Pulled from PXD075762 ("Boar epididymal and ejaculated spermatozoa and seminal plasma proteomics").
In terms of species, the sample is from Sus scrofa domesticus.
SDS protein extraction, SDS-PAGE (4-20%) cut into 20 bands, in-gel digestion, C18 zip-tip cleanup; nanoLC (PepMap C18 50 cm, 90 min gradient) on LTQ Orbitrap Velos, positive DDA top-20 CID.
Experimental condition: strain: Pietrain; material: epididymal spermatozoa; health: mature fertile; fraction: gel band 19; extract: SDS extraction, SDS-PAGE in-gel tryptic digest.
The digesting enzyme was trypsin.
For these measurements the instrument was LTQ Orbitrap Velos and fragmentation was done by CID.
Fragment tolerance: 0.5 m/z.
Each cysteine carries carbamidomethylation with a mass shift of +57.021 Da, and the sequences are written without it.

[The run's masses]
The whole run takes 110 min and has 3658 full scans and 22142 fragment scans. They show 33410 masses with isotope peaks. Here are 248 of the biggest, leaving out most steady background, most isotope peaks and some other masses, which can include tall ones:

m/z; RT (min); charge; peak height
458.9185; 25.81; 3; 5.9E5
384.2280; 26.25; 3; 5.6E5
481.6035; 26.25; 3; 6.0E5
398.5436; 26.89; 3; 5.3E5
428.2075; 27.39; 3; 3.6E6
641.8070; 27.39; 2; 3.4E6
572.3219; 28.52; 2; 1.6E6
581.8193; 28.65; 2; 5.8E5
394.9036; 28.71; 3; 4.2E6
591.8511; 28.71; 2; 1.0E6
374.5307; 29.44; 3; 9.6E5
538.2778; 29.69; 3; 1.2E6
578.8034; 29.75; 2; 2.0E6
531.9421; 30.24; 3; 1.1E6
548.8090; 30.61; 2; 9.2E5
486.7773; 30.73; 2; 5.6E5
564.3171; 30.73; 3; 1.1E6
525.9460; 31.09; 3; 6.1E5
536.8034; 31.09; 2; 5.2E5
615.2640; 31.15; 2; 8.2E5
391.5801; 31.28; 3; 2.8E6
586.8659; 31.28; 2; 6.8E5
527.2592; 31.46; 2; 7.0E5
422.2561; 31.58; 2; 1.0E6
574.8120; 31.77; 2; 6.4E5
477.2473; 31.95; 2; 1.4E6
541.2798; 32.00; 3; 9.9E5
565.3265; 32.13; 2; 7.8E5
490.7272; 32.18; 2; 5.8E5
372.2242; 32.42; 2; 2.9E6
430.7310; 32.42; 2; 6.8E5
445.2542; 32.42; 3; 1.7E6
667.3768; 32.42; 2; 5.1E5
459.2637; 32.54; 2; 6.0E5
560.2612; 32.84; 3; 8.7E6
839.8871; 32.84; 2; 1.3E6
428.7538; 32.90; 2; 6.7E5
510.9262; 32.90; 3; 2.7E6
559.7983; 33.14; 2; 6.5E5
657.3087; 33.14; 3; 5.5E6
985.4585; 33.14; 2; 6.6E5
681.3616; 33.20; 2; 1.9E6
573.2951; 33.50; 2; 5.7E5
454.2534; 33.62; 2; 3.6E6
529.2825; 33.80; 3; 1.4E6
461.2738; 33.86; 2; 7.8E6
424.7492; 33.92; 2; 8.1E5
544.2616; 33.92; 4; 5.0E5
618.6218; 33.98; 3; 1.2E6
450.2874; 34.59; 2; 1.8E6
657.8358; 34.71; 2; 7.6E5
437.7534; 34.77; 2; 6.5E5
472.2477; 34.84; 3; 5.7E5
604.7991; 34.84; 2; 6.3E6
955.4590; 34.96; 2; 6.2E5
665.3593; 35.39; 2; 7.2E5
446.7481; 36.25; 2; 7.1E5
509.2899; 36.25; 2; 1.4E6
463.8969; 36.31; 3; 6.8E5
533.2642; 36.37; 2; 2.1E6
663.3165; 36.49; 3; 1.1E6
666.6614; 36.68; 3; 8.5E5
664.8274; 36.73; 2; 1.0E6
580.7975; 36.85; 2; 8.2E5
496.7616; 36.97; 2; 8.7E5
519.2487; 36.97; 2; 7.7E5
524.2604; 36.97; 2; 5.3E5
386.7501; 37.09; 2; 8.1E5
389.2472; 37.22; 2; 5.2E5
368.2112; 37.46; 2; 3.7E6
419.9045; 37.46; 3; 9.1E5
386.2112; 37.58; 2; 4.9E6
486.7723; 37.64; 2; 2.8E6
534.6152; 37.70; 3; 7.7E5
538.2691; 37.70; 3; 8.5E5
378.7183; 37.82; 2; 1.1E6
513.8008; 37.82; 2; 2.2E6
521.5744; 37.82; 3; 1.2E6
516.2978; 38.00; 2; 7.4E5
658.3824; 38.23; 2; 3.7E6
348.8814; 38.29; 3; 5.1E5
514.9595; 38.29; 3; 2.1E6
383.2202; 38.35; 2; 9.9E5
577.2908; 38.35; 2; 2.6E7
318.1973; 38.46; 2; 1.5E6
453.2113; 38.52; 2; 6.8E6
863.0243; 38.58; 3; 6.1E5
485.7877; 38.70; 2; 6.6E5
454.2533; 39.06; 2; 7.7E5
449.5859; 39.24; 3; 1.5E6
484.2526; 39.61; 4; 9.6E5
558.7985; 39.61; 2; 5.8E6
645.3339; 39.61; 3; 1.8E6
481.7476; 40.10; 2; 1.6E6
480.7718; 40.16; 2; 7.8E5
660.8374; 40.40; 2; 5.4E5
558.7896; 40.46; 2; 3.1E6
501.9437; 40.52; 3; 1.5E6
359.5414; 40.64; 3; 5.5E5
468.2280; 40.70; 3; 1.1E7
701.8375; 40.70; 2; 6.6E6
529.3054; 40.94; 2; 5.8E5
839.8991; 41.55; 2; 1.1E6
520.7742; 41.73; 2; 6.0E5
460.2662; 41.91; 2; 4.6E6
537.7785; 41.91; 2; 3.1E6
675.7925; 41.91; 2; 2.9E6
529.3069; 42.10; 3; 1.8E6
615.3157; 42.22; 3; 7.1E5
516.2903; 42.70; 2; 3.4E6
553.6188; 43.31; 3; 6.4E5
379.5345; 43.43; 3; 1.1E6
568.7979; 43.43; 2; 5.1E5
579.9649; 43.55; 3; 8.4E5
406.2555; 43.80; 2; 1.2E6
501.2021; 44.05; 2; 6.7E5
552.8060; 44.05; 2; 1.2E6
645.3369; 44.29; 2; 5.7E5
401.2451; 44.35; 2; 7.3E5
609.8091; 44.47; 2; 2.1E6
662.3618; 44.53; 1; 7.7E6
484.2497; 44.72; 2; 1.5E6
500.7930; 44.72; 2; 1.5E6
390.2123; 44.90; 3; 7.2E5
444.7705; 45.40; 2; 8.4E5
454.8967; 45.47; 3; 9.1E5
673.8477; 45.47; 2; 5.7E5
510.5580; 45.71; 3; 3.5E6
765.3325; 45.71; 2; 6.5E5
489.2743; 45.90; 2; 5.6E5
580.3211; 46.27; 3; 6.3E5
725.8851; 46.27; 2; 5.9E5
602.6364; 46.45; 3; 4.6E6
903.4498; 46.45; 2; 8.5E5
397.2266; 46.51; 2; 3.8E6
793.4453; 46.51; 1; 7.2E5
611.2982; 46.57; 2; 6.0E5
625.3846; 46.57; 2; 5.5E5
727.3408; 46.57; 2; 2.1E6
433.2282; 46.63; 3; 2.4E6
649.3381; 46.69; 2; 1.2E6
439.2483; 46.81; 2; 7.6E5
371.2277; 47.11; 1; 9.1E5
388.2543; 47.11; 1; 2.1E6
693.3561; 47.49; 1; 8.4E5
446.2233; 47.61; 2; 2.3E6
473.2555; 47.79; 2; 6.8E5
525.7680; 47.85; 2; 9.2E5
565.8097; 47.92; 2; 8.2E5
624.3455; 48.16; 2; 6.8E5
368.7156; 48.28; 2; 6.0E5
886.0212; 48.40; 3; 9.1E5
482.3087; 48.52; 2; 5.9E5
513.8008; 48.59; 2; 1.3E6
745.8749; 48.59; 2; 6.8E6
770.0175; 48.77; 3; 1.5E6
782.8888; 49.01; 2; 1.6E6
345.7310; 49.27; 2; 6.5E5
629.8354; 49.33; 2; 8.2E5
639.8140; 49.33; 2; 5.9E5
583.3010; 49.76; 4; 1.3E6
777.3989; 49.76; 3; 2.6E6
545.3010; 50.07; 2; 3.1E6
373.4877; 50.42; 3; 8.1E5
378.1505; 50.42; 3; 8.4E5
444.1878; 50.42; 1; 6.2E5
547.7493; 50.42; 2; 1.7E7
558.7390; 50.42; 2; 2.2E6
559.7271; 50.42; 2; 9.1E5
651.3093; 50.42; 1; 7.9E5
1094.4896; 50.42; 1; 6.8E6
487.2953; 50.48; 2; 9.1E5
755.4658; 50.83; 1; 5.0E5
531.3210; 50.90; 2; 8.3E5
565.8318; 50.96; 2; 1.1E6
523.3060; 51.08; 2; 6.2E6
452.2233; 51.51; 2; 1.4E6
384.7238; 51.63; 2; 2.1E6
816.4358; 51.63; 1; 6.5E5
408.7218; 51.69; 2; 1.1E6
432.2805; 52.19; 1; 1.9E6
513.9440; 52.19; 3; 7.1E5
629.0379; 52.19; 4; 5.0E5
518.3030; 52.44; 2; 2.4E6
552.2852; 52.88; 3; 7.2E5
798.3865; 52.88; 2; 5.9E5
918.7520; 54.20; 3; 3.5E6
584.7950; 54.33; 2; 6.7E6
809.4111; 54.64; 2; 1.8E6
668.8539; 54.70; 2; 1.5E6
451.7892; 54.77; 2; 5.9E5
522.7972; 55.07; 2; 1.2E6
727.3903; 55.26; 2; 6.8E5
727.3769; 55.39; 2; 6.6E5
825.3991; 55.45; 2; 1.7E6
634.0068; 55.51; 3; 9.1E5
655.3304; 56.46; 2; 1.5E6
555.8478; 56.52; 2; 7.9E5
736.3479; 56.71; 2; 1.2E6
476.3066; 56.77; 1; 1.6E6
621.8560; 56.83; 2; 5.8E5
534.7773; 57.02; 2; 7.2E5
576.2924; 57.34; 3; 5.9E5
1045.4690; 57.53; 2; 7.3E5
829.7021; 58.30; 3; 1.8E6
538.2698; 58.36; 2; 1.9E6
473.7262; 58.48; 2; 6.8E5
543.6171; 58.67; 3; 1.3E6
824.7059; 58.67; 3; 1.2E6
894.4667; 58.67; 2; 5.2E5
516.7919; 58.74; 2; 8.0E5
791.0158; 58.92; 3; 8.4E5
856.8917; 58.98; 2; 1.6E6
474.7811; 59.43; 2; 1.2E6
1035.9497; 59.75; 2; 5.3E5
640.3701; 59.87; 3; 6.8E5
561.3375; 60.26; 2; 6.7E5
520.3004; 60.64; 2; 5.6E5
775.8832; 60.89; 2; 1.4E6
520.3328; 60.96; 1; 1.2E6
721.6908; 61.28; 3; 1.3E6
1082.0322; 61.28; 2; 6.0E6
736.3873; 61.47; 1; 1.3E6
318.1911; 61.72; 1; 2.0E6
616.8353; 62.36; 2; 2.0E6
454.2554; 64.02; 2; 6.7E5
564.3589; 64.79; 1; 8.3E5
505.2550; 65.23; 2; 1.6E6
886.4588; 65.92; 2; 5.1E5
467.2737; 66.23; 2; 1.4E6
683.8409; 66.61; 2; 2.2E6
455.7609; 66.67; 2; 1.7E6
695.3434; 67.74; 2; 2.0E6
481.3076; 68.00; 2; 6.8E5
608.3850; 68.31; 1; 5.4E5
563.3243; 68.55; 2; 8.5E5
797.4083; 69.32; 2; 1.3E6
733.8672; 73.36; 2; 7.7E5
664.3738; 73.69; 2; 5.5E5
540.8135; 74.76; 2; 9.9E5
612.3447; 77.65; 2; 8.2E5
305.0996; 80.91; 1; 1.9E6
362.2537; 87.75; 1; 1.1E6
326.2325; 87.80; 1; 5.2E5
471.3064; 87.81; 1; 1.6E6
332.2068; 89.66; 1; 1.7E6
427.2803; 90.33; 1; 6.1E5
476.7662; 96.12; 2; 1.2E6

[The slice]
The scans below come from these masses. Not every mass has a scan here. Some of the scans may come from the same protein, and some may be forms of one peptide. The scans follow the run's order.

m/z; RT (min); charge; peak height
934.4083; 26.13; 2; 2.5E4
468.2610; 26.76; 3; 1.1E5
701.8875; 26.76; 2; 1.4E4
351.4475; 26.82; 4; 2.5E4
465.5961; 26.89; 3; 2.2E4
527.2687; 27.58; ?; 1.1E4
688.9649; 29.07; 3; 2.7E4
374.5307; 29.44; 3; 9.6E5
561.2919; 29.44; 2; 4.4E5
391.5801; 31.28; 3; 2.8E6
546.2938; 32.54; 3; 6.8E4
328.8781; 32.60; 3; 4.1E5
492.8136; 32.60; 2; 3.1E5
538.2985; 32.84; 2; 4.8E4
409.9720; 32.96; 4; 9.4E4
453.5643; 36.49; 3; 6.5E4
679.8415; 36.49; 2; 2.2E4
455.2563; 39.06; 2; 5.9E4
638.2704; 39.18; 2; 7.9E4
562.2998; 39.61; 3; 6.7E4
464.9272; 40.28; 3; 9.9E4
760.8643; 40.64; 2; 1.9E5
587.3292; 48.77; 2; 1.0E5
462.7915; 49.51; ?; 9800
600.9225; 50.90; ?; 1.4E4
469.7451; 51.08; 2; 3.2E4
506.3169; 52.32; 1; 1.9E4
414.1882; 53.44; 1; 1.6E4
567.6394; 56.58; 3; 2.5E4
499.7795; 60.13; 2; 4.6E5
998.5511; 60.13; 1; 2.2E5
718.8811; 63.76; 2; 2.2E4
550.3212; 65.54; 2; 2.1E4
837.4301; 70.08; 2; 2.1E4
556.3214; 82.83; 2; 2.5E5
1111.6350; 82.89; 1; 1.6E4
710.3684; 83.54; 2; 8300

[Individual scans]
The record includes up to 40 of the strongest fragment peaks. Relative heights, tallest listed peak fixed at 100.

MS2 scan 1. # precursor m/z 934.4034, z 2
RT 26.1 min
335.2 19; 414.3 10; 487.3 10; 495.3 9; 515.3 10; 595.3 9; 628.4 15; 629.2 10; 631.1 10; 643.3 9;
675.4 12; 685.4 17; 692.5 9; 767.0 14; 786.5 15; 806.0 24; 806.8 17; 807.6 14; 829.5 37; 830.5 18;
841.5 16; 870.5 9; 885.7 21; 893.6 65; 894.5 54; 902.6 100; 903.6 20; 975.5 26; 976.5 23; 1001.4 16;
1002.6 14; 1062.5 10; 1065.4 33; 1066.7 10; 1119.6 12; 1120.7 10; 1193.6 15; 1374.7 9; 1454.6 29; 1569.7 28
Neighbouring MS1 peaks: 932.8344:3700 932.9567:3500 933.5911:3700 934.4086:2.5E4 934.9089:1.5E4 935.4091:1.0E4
Top hit: GKIDTCQGDSGGPLM(+15.99)CR (90%)
Annotation: 335.2 is y2, 414.3 is b4, 487.3 is a5, 515.3 is b5, 595.3 is y4, 675.4 is b6, 692.5 is y5, 786.5 is b7-NH3, 893.6 is y8, 975.5 is b9, 1062.5 is b10, 1065.4 is y10, 1119.6 is b11, 1120.7 is b11 isotope, 1193.6 is y11, 1454.6 is y13, 1569.7 is y14

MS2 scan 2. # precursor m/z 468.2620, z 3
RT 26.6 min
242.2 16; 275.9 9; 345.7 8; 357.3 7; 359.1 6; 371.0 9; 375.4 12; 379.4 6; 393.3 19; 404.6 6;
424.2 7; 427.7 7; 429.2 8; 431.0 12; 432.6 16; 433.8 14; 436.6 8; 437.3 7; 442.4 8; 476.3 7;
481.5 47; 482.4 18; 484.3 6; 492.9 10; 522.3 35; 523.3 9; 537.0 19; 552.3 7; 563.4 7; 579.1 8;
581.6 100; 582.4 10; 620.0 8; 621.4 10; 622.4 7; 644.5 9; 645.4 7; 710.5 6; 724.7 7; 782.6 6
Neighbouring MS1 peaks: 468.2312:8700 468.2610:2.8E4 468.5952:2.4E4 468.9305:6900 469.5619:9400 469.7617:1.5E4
Top hit: LKAEPDKVEAFR (99%)
Annotation: 242.2 is b2, 375.4 is y6 2+, 393.3 is y3, 432.6 is y7 2+ or b8-H2O 2+, 442.4 is b4, 481.5 is y8 2+, 522.3 is y4, 523.3 is y4 isotope, 537.0 is y9-H2O 2+, 581.6 is y10 2+, 621.4 is y5, 782.6 is b7

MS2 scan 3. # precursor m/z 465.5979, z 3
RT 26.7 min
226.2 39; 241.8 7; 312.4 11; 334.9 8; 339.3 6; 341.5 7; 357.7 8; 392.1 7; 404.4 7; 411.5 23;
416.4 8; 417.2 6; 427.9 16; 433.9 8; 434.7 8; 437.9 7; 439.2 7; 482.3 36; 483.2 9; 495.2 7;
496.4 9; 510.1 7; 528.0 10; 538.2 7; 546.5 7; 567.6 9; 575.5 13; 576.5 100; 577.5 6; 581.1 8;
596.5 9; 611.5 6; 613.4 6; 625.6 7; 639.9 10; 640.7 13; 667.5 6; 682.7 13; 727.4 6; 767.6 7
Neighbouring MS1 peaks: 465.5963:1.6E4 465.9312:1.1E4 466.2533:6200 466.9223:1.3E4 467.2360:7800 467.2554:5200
Top hit: DKPTAVTSLAVHR (99%)
Annotation: 226.2 is b2-H2O, 312.4 is y2, 341.5 is b3, 411.5 is y3, 482.3 is y4, 483.2 is y4 isotope, 496.4 is b5-NH3, 528.0 is y10 2+, 567.6 is y11-H2O 2+, 576.5 is y11 2+, 640.7 is y12 2+, 682.7 is y6

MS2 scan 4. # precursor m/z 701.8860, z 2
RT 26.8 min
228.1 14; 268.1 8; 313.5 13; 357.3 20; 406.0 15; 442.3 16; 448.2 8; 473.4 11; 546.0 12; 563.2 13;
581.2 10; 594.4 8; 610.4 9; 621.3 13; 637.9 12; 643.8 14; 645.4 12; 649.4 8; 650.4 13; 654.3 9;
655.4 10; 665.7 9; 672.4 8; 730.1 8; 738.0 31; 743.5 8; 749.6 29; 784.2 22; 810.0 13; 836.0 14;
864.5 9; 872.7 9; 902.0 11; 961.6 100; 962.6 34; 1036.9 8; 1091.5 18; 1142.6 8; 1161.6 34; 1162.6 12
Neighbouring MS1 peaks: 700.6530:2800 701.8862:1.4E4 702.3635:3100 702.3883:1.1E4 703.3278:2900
Top hit: LKAEPDKVEAFR (99%)
Annotation: 442.3 is b4, 546.0 is y9 2+, 621.3 is y5, 645.4 is y11 2+, 654.3 is b6, 749.6 is y6, 864.5 is y7, 961.6 is y8, 962.6 is y8 isotope, 1161.6 is y10, 1162.6 is y10 isotope

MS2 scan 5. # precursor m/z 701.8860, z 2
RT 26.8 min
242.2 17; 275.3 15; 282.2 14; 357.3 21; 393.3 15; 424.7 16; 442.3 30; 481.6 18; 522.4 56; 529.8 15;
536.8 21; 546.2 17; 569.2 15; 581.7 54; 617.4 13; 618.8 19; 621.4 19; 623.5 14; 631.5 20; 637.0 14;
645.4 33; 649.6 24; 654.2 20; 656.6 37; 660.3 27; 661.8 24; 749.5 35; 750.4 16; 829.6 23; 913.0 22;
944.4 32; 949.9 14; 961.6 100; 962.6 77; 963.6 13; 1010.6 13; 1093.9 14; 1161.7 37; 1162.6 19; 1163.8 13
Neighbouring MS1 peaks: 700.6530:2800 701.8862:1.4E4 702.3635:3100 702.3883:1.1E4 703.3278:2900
Same precursor as scan 4 and at about the same time. The peaks in common include scan 4's b4, y5, y6, y8, y10 and y11 2+.
Top hit: LKAEPDKVEAFR (99%)
Annotation: 242.2 is b2, 393.3 is y3, 442.3 is b4, 481.6 is y8 2+, 522.4 is y4 or b5-NH3, 581.7 is y10 2+, 621.4 is y5, 645.4 is y11 2+, 749.5 is y6, 750.4 is y6 isotope, 961.6 is y8, 962.6 is y8 isotope, 1010.6 is b9, 1161.7 is y10, 1162.6 is y10 isotope

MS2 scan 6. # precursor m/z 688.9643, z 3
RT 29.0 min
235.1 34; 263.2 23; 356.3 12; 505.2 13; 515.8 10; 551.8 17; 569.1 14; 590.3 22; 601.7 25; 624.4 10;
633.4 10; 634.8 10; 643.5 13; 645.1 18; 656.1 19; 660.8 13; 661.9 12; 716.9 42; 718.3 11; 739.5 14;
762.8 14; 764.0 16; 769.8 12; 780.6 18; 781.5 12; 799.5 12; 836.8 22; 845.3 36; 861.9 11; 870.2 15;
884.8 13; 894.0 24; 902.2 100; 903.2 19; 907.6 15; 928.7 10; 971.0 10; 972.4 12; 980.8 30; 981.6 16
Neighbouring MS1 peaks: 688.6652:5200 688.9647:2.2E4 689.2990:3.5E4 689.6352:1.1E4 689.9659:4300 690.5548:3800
Top hit: DFNQQM(+15.99)DSYDNTSVEKK (90%)
Annotation: 235.1 is a2, 263.2 is b2, 505.2 is b4, 590.3 is y5, 633.4 is b5, 643.5 is y11 2+, 716.9 is y12 2+, 845.3 is y14 2+, 902.2 is y15 2+

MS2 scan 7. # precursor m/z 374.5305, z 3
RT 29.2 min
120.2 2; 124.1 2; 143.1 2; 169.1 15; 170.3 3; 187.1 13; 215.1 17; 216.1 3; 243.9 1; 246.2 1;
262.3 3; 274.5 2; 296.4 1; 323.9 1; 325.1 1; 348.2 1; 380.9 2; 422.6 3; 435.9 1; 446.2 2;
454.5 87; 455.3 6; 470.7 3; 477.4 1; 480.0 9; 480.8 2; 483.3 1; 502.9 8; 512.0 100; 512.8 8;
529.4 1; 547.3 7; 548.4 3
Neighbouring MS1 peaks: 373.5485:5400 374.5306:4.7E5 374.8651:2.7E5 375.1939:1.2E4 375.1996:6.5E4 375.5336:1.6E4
Top hit: VDFNVPM(+15.99)KR (99%)
Annotation: 120.2 is F immonium, 187.1 is a2, 215.1 is b2, 380.9 is y6 2+, 454.5 is y7 2+, 502.9 is y8-H2O 2+, 512.0 is y8 2+, 547.3 is y4, 548.4 is y4 isotope

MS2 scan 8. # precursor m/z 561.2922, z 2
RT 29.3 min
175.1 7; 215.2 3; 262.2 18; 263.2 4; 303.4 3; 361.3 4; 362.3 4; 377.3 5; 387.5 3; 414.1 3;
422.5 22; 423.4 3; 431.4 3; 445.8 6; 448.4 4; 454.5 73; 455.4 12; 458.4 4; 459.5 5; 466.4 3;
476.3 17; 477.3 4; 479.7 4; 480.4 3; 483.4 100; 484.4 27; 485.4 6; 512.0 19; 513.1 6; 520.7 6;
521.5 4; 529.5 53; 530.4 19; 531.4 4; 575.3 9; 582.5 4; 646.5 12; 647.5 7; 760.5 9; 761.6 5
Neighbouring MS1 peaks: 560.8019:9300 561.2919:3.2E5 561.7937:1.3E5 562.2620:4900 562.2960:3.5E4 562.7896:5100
The same neutral mass as scan 7, at another charge and at about the same time. Recurring here: scan 7's b2, y7 2+ and y8 2+.
Top hit: VDFNVPM(+15.99)KR (99%)
Annotation: 175.1 is y1, 215.2 is b2, 303.4 is y2, 362.3 is b3, 454.5 is y7 2+, 476.3 is b4, 477.3 is b4 isotope, 512.0 is y8 2+, 575.3 is b5, 646.5 is y5, 647.5 is y5 isotope, 760.5 is y6, 761.6 is y6 isotope

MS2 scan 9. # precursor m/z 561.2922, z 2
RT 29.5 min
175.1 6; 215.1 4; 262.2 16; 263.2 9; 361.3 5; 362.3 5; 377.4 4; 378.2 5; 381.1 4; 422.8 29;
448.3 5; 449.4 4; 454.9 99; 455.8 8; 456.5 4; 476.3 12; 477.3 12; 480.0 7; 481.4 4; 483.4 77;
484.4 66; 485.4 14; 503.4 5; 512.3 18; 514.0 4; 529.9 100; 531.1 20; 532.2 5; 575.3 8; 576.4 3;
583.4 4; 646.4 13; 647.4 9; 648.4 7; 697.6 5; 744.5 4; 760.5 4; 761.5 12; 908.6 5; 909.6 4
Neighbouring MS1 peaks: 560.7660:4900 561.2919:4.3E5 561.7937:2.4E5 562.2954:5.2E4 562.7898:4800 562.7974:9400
Same precursor as scan 8 and at about the same time. The peaks in common include that scan's b2, b3, b4, b5, y1, y5 and y6.
Top hit: VDFNVPM(+15.99)KR (95%)
Annotation: 175.1 is y1, 215.1 is b2, 362.3 is b3, 448.3 is a4, 476.3 is b4, 575.3 is b5, 576.4 is b5 isotope, 646.4 is y5, 760.5 is y6

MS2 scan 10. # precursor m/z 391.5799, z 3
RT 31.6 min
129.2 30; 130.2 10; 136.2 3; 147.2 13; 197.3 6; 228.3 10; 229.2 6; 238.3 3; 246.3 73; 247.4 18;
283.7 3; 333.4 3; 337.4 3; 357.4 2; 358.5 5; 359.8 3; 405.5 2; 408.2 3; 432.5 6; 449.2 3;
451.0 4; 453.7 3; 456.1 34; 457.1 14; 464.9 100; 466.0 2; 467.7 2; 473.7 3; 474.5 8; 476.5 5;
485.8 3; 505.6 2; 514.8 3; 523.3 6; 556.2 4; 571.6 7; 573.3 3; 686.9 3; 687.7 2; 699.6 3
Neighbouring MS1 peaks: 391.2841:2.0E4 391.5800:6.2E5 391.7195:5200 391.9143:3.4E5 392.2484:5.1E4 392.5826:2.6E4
Top hit: KDDKLLSLLK (80%) / KLTLDKLDVK (5%)
More than one sequence is compatible with the scan.
Annotation, assuming the first: 129.2 is y1-H2O, 147.2 is y1, 357.4 is b6 2+, 464.9 is y8 2+, 573.3 is y5

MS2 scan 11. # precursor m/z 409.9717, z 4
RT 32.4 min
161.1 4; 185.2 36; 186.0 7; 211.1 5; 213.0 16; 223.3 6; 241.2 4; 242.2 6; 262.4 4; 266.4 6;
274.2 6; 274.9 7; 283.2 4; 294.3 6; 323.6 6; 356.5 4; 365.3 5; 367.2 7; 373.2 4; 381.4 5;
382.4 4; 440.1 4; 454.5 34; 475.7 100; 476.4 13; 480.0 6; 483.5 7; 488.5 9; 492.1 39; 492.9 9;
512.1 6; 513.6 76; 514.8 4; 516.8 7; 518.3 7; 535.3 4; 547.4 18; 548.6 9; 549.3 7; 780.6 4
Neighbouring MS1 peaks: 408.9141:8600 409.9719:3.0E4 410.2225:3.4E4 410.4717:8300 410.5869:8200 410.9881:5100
Compared with scan 7, the neutral mass is about 515.29 Da heavier. Recurring here: scan 7's y4, y7 2+ and y8 2+.
Top hit: VIM(+15.99)RVDFNVPM(+15.99)KR (95%)
Annotation: 185.2 is a2, 213.0 is b2, 454.5 is y7 2+, 475.7 is y11 3+, 512.1 is y8 2+, 513.6 is y12 3+, 547.4 is y4

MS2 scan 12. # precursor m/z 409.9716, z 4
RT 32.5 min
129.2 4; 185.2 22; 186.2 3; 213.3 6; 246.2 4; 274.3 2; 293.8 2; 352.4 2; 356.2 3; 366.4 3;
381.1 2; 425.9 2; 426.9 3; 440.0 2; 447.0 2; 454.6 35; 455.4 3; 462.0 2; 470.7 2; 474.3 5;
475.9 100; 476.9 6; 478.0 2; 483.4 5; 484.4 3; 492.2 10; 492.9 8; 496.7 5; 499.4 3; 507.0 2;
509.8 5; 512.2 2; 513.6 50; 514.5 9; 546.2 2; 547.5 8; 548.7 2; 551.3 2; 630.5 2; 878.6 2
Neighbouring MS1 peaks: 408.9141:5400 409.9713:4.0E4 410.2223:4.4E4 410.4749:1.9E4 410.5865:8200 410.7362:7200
Same precursor as scan 11 and at about the same time. Recurring here: scan 11's b2, y4, y7 2+, y11 3+ and y12 3+.
Top hit: VIM(+15.99)RVDFNVPM(+15.99)KR (90%)
Annotation: 185.2 is a2, 213.3 is b2, 454.6 is y7 2+, 475.9 is y11 3+, 499.4 is b4-NH3, 513.6 is y12 3+, 547.5 is y4, 548.7 is y4 isotope

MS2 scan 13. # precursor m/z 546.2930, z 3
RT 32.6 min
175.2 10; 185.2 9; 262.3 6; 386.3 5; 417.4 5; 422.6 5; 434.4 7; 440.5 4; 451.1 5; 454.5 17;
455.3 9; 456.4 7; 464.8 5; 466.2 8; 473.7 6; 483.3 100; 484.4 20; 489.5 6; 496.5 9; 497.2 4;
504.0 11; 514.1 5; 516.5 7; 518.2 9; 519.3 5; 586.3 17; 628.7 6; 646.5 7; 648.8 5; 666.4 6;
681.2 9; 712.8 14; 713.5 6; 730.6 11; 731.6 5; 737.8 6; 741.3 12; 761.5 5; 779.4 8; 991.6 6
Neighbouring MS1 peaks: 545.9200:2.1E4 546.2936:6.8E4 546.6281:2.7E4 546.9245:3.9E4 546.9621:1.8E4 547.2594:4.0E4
Against scan 8, the neutral mass is about 515.29 Da heavier. Recurring here: scan 8's y1, y5 and y7 2+. Shifted by that mass: that scan's b2 to 730.6 (b6 here), b4 to 991.6 (b8 here).
Top hit: VIM(+15.99)RVDFNVPM(+15.99)KR (90%)
Annotation: 175.2 is y1, 185.2 is a2, 454.5 is y7 2+, 496.5 is b8 2+, 516.5 is b4, 646.5 is y5, 712.8 is y11 2+, 730.6 is b6, 731.6 is b6 isotope, 991.6 is b8

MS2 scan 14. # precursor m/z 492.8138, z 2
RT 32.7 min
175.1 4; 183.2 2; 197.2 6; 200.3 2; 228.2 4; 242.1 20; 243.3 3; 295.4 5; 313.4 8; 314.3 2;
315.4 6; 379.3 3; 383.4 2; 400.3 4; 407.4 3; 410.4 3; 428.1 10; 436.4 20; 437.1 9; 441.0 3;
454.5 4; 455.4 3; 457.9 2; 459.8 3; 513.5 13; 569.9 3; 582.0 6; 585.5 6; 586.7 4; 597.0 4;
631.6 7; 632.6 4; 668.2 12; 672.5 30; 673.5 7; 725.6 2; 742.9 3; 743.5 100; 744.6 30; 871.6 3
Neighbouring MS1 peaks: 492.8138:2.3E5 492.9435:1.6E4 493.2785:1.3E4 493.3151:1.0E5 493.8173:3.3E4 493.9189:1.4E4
Top hit: IKASLPSIR (99%)
Annotation: 175.1 is y1, 242.1 is b2, 295.4 is b3-H2O, 313.4 is b3, 383.4 is b4-NH3, 400.3 is b4, 436.4 is y8 2+, 513.5 is b5, 585.5 is y5, 672.5 is y6, 673.5 is y6 isotope, 725.6 is y7-H2O, 743.5 is y7, 744.6 is y7 isotope, 871.6 is y8

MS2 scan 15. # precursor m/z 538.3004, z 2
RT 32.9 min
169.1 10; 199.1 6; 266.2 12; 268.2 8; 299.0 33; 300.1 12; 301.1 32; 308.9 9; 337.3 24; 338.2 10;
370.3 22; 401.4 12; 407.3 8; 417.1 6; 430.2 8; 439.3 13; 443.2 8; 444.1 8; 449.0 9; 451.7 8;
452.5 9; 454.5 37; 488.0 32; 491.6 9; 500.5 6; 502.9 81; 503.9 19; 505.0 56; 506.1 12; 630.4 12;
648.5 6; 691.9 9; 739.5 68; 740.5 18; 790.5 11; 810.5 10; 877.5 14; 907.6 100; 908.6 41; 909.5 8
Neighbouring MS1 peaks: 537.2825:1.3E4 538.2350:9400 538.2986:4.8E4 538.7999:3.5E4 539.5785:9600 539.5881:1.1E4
Top hit: APPAPQLPER (98%)
Annotation: 169.1 is b2, 266.2 is b3, 337.3 is b4, 370.3 is y6 2+, 401.4 is y3, 454.5 is y8 2+, 502.9 is y9 2+, 739.5 is y6, 740.5 is y6 isotope, 810.5 is y7, 907.6 is y8, 908.6 is y8 isotope

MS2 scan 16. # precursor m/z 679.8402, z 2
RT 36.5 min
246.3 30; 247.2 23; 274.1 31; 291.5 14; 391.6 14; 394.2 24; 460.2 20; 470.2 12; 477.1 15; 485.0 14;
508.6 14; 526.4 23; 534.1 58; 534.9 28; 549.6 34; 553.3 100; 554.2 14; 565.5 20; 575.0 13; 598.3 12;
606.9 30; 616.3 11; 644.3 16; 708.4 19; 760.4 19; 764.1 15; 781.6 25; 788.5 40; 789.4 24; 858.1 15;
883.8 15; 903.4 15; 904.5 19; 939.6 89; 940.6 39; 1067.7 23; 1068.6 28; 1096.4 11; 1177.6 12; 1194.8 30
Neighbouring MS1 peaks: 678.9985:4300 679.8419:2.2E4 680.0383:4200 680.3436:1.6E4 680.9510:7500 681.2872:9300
Top hit: QYKGTLDCFVK (99%)
Annotation: 246.3 is y2, 274.1 is b2-H2O, 391.6 is y6 2+, 460.2 is b4-NH3, 470.2 is y8 2+, 477.1 is b4, 553.3 is y4, 554.2 is y4 isotope, 606.9 is b10 2+ or y10-H2O 2+, 616.3 is y10 2+, 781.6 is y6, 788.5 is b7-H2O, 939.6 is y8, 940.6 is y8 isotope, 1067.7 is y9, 1096.4 is b9-NH3

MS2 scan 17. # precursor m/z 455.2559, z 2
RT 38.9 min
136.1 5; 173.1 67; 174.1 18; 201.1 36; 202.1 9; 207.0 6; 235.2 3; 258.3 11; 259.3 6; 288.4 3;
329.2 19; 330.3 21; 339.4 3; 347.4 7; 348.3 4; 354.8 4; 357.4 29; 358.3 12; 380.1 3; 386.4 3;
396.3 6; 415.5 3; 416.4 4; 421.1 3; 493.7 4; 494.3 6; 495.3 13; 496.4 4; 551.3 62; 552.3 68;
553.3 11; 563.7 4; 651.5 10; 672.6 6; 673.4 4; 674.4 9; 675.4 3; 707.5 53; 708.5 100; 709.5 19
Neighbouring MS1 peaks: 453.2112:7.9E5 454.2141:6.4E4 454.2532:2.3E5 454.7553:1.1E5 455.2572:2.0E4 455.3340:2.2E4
Top hit: unknown

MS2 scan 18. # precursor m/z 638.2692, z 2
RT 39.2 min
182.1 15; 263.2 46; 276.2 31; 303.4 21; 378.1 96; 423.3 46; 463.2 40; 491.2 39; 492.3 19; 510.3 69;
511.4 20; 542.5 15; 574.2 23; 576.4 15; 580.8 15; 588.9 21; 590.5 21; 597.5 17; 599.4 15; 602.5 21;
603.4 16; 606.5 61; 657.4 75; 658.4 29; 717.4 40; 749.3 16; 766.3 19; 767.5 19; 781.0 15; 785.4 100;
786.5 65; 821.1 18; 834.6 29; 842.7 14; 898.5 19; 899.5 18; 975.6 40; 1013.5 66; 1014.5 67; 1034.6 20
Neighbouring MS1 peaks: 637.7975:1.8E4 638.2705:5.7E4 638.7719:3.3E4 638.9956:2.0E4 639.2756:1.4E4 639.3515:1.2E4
Top hit: DM(+15.99)DLQM(+15.99)SFTR (99%)
Annotation: 263.2 is b2, 276.2 is y2, 378.1 is b3, 423.3 is y3, 491.2 is b4, 510.3 is y4, 511.4 is y4 isotope, 580.8 is y9 2+, 657.4 is y5, 658.4 is y5 isotope, 749.3 is b6-NH3, 766.3 is b6, 767.5 is y6-H2O, 785.4 is y6, 786.5 is y6 isotope, 898.5 is y7, 1013.5 is y8

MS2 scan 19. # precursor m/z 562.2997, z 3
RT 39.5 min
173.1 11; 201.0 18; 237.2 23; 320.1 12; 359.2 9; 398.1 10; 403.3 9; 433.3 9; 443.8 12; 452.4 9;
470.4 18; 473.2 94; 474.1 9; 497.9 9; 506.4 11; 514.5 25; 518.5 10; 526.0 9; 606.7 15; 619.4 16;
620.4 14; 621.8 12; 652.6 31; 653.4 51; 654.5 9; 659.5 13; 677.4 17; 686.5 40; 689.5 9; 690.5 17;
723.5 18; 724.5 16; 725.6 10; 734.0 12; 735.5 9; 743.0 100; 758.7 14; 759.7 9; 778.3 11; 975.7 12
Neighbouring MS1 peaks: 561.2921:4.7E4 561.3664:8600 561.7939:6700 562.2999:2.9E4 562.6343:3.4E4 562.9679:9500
Top hit: SLIEQEVKN(+0.98)GIPSNR (85%)
Annotation: 173.1 is a2, 201.0 is b2, 237.2 is y4 2+, 359.2 is y3-NH3, 443.8 is y8 2+, 473.2 is y4, 474.1 is y4 isotope, 606.7 is b11 2+, 621.8 is y11 2+, 677.4 is y12-H2O 2+, 686.5 is y12 2+, 734.0 is y13-H2O 2+, 743.0 is y13 2+

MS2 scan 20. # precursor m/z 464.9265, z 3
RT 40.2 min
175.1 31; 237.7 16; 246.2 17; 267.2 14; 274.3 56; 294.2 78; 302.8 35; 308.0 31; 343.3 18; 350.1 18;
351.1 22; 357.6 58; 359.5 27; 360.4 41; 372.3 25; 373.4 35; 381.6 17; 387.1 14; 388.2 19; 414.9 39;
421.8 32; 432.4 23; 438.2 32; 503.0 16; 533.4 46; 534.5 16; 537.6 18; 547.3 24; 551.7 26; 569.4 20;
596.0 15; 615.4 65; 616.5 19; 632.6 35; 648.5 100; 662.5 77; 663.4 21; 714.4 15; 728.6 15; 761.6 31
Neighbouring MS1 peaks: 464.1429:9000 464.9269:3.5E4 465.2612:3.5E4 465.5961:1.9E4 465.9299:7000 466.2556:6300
Top hit: KLFSGVPIM(+15.99)TQR (98%)
Annotation: 175.1 is y1, 372.3 is b3-NH3 or y6-H2O 2+, 381.6 is y6 2+, 421.8 is b8 2+, 503.0 is y9 2+, 533.4 is b5, 534.5 is b5 isotope, 632.6 is b6, 761.6 is y6

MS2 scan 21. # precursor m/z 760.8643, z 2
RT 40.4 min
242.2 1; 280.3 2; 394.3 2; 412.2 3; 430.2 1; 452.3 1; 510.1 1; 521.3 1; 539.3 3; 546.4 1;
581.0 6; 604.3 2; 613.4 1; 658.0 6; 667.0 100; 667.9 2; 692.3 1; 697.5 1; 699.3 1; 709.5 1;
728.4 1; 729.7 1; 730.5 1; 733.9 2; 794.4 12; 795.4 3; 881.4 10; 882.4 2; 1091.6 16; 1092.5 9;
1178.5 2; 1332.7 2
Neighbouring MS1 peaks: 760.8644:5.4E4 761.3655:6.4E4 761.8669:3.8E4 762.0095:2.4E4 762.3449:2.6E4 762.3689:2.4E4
Top hit: unidentified

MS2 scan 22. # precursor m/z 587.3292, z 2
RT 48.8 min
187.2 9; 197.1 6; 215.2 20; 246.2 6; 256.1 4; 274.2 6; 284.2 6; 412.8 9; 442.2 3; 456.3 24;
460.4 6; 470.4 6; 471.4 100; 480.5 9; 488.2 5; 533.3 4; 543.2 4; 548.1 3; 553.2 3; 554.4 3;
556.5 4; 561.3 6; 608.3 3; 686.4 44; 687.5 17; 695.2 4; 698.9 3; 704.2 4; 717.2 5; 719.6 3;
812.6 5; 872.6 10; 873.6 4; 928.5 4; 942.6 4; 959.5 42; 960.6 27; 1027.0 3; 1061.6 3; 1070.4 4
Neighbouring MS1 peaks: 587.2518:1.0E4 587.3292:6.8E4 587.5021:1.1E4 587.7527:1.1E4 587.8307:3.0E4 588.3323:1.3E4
Top hit: ITSWTEPIVK (99%)
Annotation: 187.2 is a2, 197.1 is b2-H2O, 215.2 is b2, 246.2 is y2, 274.2 is a3, 284.2 is b3-H2O, 456.3 is y4, 470.4 is b4-H2O, 471.4 is y8-H2O 2+, 480.5 is y8 2+, 488.2 is b4, 686.4 is y6, 687.5 is y6 isotope, 872.6 is y7, 873.6 is y7 isotope, 928.5 is b8, 959.5 is y8, 960.6 is y8 isotope

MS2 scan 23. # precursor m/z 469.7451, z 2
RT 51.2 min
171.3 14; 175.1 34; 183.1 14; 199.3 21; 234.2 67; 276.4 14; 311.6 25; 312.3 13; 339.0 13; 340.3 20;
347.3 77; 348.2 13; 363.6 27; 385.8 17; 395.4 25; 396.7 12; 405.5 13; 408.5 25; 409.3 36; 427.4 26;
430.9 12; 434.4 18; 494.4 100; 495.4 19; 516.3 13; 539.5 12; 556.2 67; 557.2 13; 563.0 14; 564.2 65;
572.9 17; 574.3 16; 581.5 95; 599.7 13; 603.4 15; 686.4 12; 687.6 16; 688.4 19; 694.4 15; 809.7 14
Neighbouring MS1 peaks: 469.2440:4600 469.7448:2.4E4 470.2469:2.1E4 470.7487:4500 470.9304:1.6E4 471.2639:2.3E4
Top hit: EDLSFLSK (99%)
Annotation: 234.2 is y2, 340.3 is b3-H2O, 347.3 is y3, 405.5 is y7 2+, 494.4 is y4, 495.4 is y4 isotope, 574.3 is b5-H2O, 581.5 is y5, 694.4 is y6

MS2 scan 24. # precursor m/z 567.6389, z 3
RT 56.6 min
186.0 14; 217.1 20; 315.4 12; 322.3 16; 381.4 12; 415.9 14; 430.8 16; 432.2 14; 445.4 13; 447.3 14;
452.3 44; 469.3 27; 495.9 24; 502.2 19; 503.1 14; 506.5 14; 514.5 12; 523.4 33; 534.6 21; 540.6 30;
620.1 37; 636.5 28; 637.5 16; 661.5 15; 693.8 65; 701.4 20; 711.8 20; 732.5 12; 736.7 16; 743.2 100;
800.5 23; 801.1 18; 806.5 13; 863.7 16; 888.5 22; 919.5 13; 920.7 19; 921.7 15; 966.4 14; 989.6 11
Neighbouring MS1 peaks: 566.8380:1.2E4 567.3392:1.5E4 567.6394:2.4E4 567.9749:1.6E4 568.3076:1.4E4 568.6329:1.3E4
Top hit: TDVM(+15.99)VIYGAVALHAPK (99%)
Annotation: 217.1 is b2, 315.4 is y3, 432.2 is y9 2+, 452.3 is y4, 495.9 is y14 3+, 620.1 is y12 2+, 636.5 is y6, 693.8 is y13 2+ or b13 2+, 743.2 is y14 2+, 800.5 is y15 2+, 806.5 is y8, 863.7 is y9, 966.4 is b9

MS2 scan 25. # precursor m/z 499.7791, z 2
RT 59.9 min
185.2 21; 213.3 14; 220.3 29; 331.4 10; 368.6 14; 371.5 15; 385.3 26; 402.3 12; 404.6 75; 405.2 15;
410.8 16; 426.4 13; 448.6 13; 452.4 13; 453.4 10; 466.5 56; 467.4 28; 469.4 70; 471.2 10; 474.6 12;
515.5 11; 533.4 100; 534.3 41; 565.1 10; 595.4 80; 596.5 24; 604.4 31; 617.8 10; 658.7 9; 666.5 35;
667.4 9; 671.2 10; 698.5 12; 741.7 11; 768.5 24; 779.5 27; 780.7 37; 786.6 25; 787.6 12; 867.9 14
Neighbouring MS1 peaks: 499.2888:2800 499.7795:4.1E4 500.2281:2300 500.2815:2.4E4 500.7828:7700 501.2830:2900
Top hit: VLPGVEALSN (98%)
Annotation: 185.2 is a2, 213.3 is b2, 220.3 is y2, 466.5 is b5, 533.4 is y5, 534.3 is y5 isotope, 595.4 is b6, 596.5 is b6 isotope, 666.5 is b7, 667.4 is b7 isotope, 768.5 is y8-H2O, 779.5 is b8, 786.6 is y8, 787.6 is y8 isotope

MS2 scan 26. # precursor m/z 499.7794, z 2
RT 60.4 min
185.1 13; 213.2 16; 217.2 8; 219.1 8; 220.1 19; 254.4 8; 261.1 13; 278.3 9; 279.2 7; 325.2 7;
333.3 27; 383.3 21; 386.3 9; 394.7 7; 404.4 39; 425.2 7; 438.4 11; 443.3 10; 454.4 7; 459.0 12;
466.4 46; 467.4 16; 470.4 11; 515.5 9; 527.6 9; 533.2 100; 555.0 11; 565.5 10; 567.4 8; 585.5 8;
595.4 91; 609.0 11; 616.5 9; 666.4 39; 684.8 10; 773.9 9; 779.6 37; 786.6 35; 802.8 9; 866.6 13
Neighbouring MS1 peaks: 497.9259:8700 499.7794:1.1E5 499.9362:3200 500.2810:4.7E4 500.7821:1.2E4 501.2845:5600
Same precursor as scan 25 and at about the same time. Recurring here: that scan's b2, b5, b6, b7, b8, y2, y5 and y8.
Top hit: VLPGVEALSN (99%)
Annotation: 185.1 is a2, 213.2 is b2, 220.1 is y2, 333.3 is y3, 386.3 is y4-H2O, 404.4 is y4, 438.4 is a5, 466.4 is b5, 467.4 is b5 isotope, 533.2 is y5, 595.4 is b6, 666.4 is b7, 779.6 is b8, 786.6 is y8, 866.6 is b9

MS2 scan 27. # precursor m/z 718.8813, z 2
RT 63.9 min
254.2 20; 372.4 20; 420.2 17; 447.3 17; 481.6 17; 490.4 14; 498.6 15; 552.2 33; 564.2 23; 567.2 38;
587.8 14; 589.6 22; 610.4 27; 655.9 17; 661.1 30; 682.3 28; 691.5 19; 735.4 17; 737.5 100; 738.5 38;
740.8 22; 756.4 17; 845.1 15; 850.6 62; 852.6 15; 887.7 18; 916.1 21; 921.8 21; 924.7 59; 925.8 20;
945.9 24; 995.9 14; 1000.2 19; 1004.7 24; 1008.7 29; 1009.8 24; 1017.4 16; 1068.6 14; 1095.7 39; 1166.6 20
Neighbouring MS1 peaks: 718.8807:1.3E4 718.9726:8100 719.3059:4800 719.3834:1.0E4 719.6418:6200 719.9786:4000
Top hit: QAAASSAIGLFCIK (99%)
Annotation: 254.2 is b3-NH3, 420.2 is y3, 567.2 is y4, 682.3 is b8-H2O, 737.5 is y6, 738.5 is y6 isotope, 850.6 is y7, 852.6 is b10-H2O, 921.8 is y8, 1008.7 is y9, 1095.7 is y10, 1166.6 is y11

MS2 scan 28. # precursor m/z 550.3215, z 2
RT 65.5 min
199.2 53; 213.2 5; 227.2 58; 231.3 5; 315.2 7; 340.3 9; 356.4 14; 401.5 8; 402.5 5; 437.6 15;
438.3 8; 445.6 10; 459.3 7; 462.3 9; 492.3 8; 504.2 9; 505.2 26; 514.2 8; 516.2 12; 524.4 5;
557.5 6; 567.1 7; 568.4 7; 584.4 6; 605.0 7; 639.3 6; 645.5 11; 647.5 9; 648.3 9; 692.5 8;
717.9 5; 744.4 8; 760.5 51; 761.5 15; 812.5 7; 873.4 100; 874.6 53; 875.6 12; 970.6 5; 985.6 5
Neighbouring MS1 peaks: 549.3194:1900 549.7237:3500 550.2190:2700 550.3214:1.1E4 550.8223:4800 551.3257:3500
Top hit: LLLDEDLIR (99%)
Annotation: 199.2 is a2, 227.2 is b2, 340.3 is b3, 401.5 is y3, 437.6 is y7 2+, 516.2 is y4, 584.4 is b5, 645.5 is y5, 760.5 is y6, 761.5 is y6 isotope, 812.5 is b7, 873.4 is y7

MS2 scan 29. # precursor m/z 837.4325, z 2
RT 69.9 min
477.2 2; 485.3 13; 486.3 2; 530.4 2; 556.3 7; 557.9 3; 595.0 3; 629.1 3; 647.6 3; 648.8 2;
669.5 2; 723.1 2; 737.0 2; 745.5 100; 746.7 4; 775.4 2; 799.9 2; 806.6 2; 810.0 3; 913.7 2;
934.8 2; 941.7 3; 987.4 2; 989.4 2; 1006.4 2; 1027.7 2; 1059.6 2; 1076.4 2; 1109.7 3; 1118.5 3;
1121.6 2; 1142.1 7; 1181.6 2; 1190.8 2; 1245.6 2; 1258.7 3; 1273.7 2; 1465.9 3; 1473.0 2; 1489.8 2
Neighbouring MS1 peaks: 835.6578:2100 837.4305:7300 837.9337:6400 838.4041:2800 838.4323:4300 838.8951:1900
Top hit: ALPFW(+31.99)NDEIAPQIK (90%)
Annotation: 485.3 is y4, 486.3 is y4 isotope, 556.3 is y5, 669.5 is y6, 745.5 is y12 2+, 987.4 is b8-H2O, 1118.5 is b9, 1245.6 is y10, 1258.7 is a11

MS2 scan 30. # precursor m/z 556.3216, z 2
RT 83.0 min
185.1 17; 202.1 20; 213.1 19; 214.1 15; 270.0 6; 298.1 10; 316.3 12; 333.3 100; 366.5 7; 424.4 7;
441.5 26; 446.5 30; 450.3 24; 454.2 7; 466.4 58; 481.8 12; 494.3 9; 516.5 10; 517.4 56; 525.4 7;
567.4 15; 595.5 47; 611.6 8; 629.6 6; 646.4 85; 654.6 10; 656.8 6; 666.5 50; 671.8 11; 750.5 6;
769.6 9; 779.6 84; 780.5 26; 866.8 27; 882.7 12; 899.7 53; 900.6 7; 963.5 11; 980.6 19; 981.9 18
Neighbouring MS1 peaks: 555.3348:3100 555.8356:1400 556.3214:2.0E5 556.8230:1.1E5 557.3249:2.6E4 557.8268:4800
Against scan 26, the neutral mass is about 113.08 Da heavier. Recurring here: scan 26's b2, b5, b6, b7, b8 and b9. Shifted by that mass: that scan's y2 to 333.3 (y3 here), y3 to 446.5 (y4 here), y4 to 517.4 (y5 here), y5 to 646.4 (y6 here), y8 to 899.7 (y9 here).
Top hit: VLPGVEALSNL (99%)
Annotation: 185.1 is a2, 213.1 is b2, 316.3 is y3-NH3, 333.3 is y3, 446.5 is y4, 466.4 is b5, 517.4 is y5, 567.4 is a6, 595.5 is b6, 629.6 is y6-NH3, 646.4 is y6, 666.5 is b7, 779.6 is b8, 780.5 is b8 isotope, 866.8 is b9, 899.7 is y9, 900.6 is y9 isotope, 963.5 is b10-NH3, 980.6 is b10

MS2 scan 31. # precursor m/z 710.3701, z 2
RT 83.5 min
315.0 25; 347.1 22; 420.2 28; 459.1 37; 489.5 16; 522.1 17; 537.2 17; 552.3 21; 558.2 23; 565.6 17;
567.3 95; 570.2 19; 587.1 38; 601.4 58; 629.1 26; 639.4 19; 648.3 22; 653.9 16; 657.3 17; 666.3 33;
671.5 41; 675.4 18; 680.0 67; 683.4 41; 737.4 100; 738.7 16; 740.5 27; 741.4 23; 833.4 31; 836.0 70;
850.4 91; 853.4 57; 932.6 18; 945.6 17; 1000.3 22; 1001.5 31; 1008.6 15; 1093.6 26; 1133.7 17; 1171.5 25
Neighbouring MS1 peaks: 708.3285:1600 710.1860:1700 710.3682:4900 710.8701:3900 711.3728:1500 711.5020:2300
Against scan 27, this peptide measures about 17.02 Da lighter. Recurring here: scan 27's y3, y4, y6, y7 and y9.
Top hit: (-17.03)-QAAASSAIGLFCIK (90%)
Annotation: 420.2 is y3, 552.3 is b7-H2O, 567.3 is y4, 570.2 is b7, 666.3 is b8-NH3, 683.4 is b8, 737.4 is y6, 740.5 is b9, 850.4 is y7, 853.4 is b10, 1000.3 is b11, 1008.6 is y9

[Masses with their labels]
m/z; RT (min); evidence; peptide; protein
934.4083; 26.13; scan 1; GKIDTCQGDSGGPLM(+15.99)CR; ACR
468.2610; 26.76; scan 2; LKAEPDKVEAFR; PGK2
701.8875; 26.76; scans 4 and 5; LKAEPDKVEAFR; PGK2
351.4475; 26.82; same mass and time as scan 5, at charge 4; LKAEPDKVEAFR; PGK2
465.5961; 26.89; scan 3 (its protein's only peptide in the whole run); DKPTAVTSLAVHR; PFKFB2 (rests on one peptide)
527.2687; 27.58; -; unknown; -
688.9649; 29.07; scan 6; DFNQQM(+15.99)DSYDNTSVEKK; MROH2B
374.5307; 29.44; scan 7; VDFNVPM(+15.99)KR; PGK2
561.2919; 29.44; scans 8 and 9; VDFNVPM(+15.99)KR; PGK2
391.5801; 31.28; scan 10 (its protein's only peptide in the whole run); KDDKLLSLLK (uncertain); NDUFAF4, if the peptide is right (rests on one peptide)
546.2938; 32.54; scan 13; VIM(+15.99)RVDFNVPM(+15.99)KR; PGK2
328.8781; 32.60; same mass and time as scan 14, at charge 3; IKASLPSIR; PGK2
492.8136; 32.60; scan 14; IKASLPSIR; PGK2
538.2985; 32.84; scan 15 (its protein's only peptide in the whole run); APPAPQLPER; T-complex protein 1 subunit theta-like 2 (A0A8D0VBD6) (rests on one peptide)
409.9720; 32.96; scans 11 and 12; VIM(+15.99)RVDFNVPM(+15.99)KR; PGK2
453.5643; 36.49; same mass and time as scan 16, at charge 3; QYKGTLDCFVK; SLC25A31
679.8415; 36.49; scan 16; QYKGTLDCFVK; SLC25A31
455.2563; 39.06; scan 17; unknown; -
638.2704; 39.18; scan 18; DM(+15.99)DLQM(+15.99)SFTR; MROH2B
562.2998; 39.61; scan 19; SLIEQEVKN(+0.98)GIPSNR; LYPLA1
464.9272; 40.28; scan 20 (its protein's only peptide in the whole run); KLFSGVPIM(+15.99)TQR; COPS4 (rests on one peptide)
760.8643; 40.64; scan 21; unknown; -
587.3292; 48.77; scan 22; ITSWTEPIVK; PEBP4
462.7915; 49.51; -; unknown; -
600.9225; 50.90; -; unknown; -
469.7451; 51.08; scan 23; EDLSFLSK; Outer dynein arm-docking complex subunit 4 (A0A8D1T7N7)
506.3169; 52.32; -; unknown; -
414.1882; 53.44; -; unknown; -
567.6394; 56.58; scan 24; TDVM(+15.99)VIYGAVALHAPK; MROH2B
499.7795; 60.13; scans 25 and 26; VLPGVEALSN; PGK2
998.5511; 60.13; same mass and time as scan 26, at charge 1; VLPGVEALSN; PGK2
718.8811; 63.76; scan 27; QAAASSAIGLFCIK; MROH2B
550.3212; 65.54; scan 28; LLLDEDLIR; Outer dynein arm-docking complex subunit 4 (A0A8D1T7N7)
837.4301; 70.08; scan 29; ALPFW(+31.99)NDEIAPQIK; PGAM2
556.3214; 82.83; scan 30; VLPGVEALSNL; PGK2
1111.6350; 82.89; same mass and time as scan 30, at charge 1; VLPGVEALSNL; PGK2
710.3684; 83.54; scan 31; (-17.03)-QAAASSAIGLFCIK; MROH2B

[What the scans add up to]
- Scans 2, 4, 5, 7, 8, 9, 11, 12, 13, 14, 25, 26 and 30: 6 peptides of Phosphoglycerate kinase 2 (PGK2, Q6RI85). These scans cover residues 19-31, 40-48, 140-151 and 407-417 of its 417 residues.
- Scans 6, 18, 24, 27 and 31: 4 peptides of Maestro heat like repeat family member 2B (MROH2B, A0A4X1T1L3). These scans cover residues 597-613, 699-714, 748-757 and 948-961 of its 1586 residues.
- Scans 23 and 28: 2 peptides of Outer dynein arm-docking complex subunit 4 (A0A8D1T7N7). These scans cover residues 143-150 and 204-212 of its 689 residues.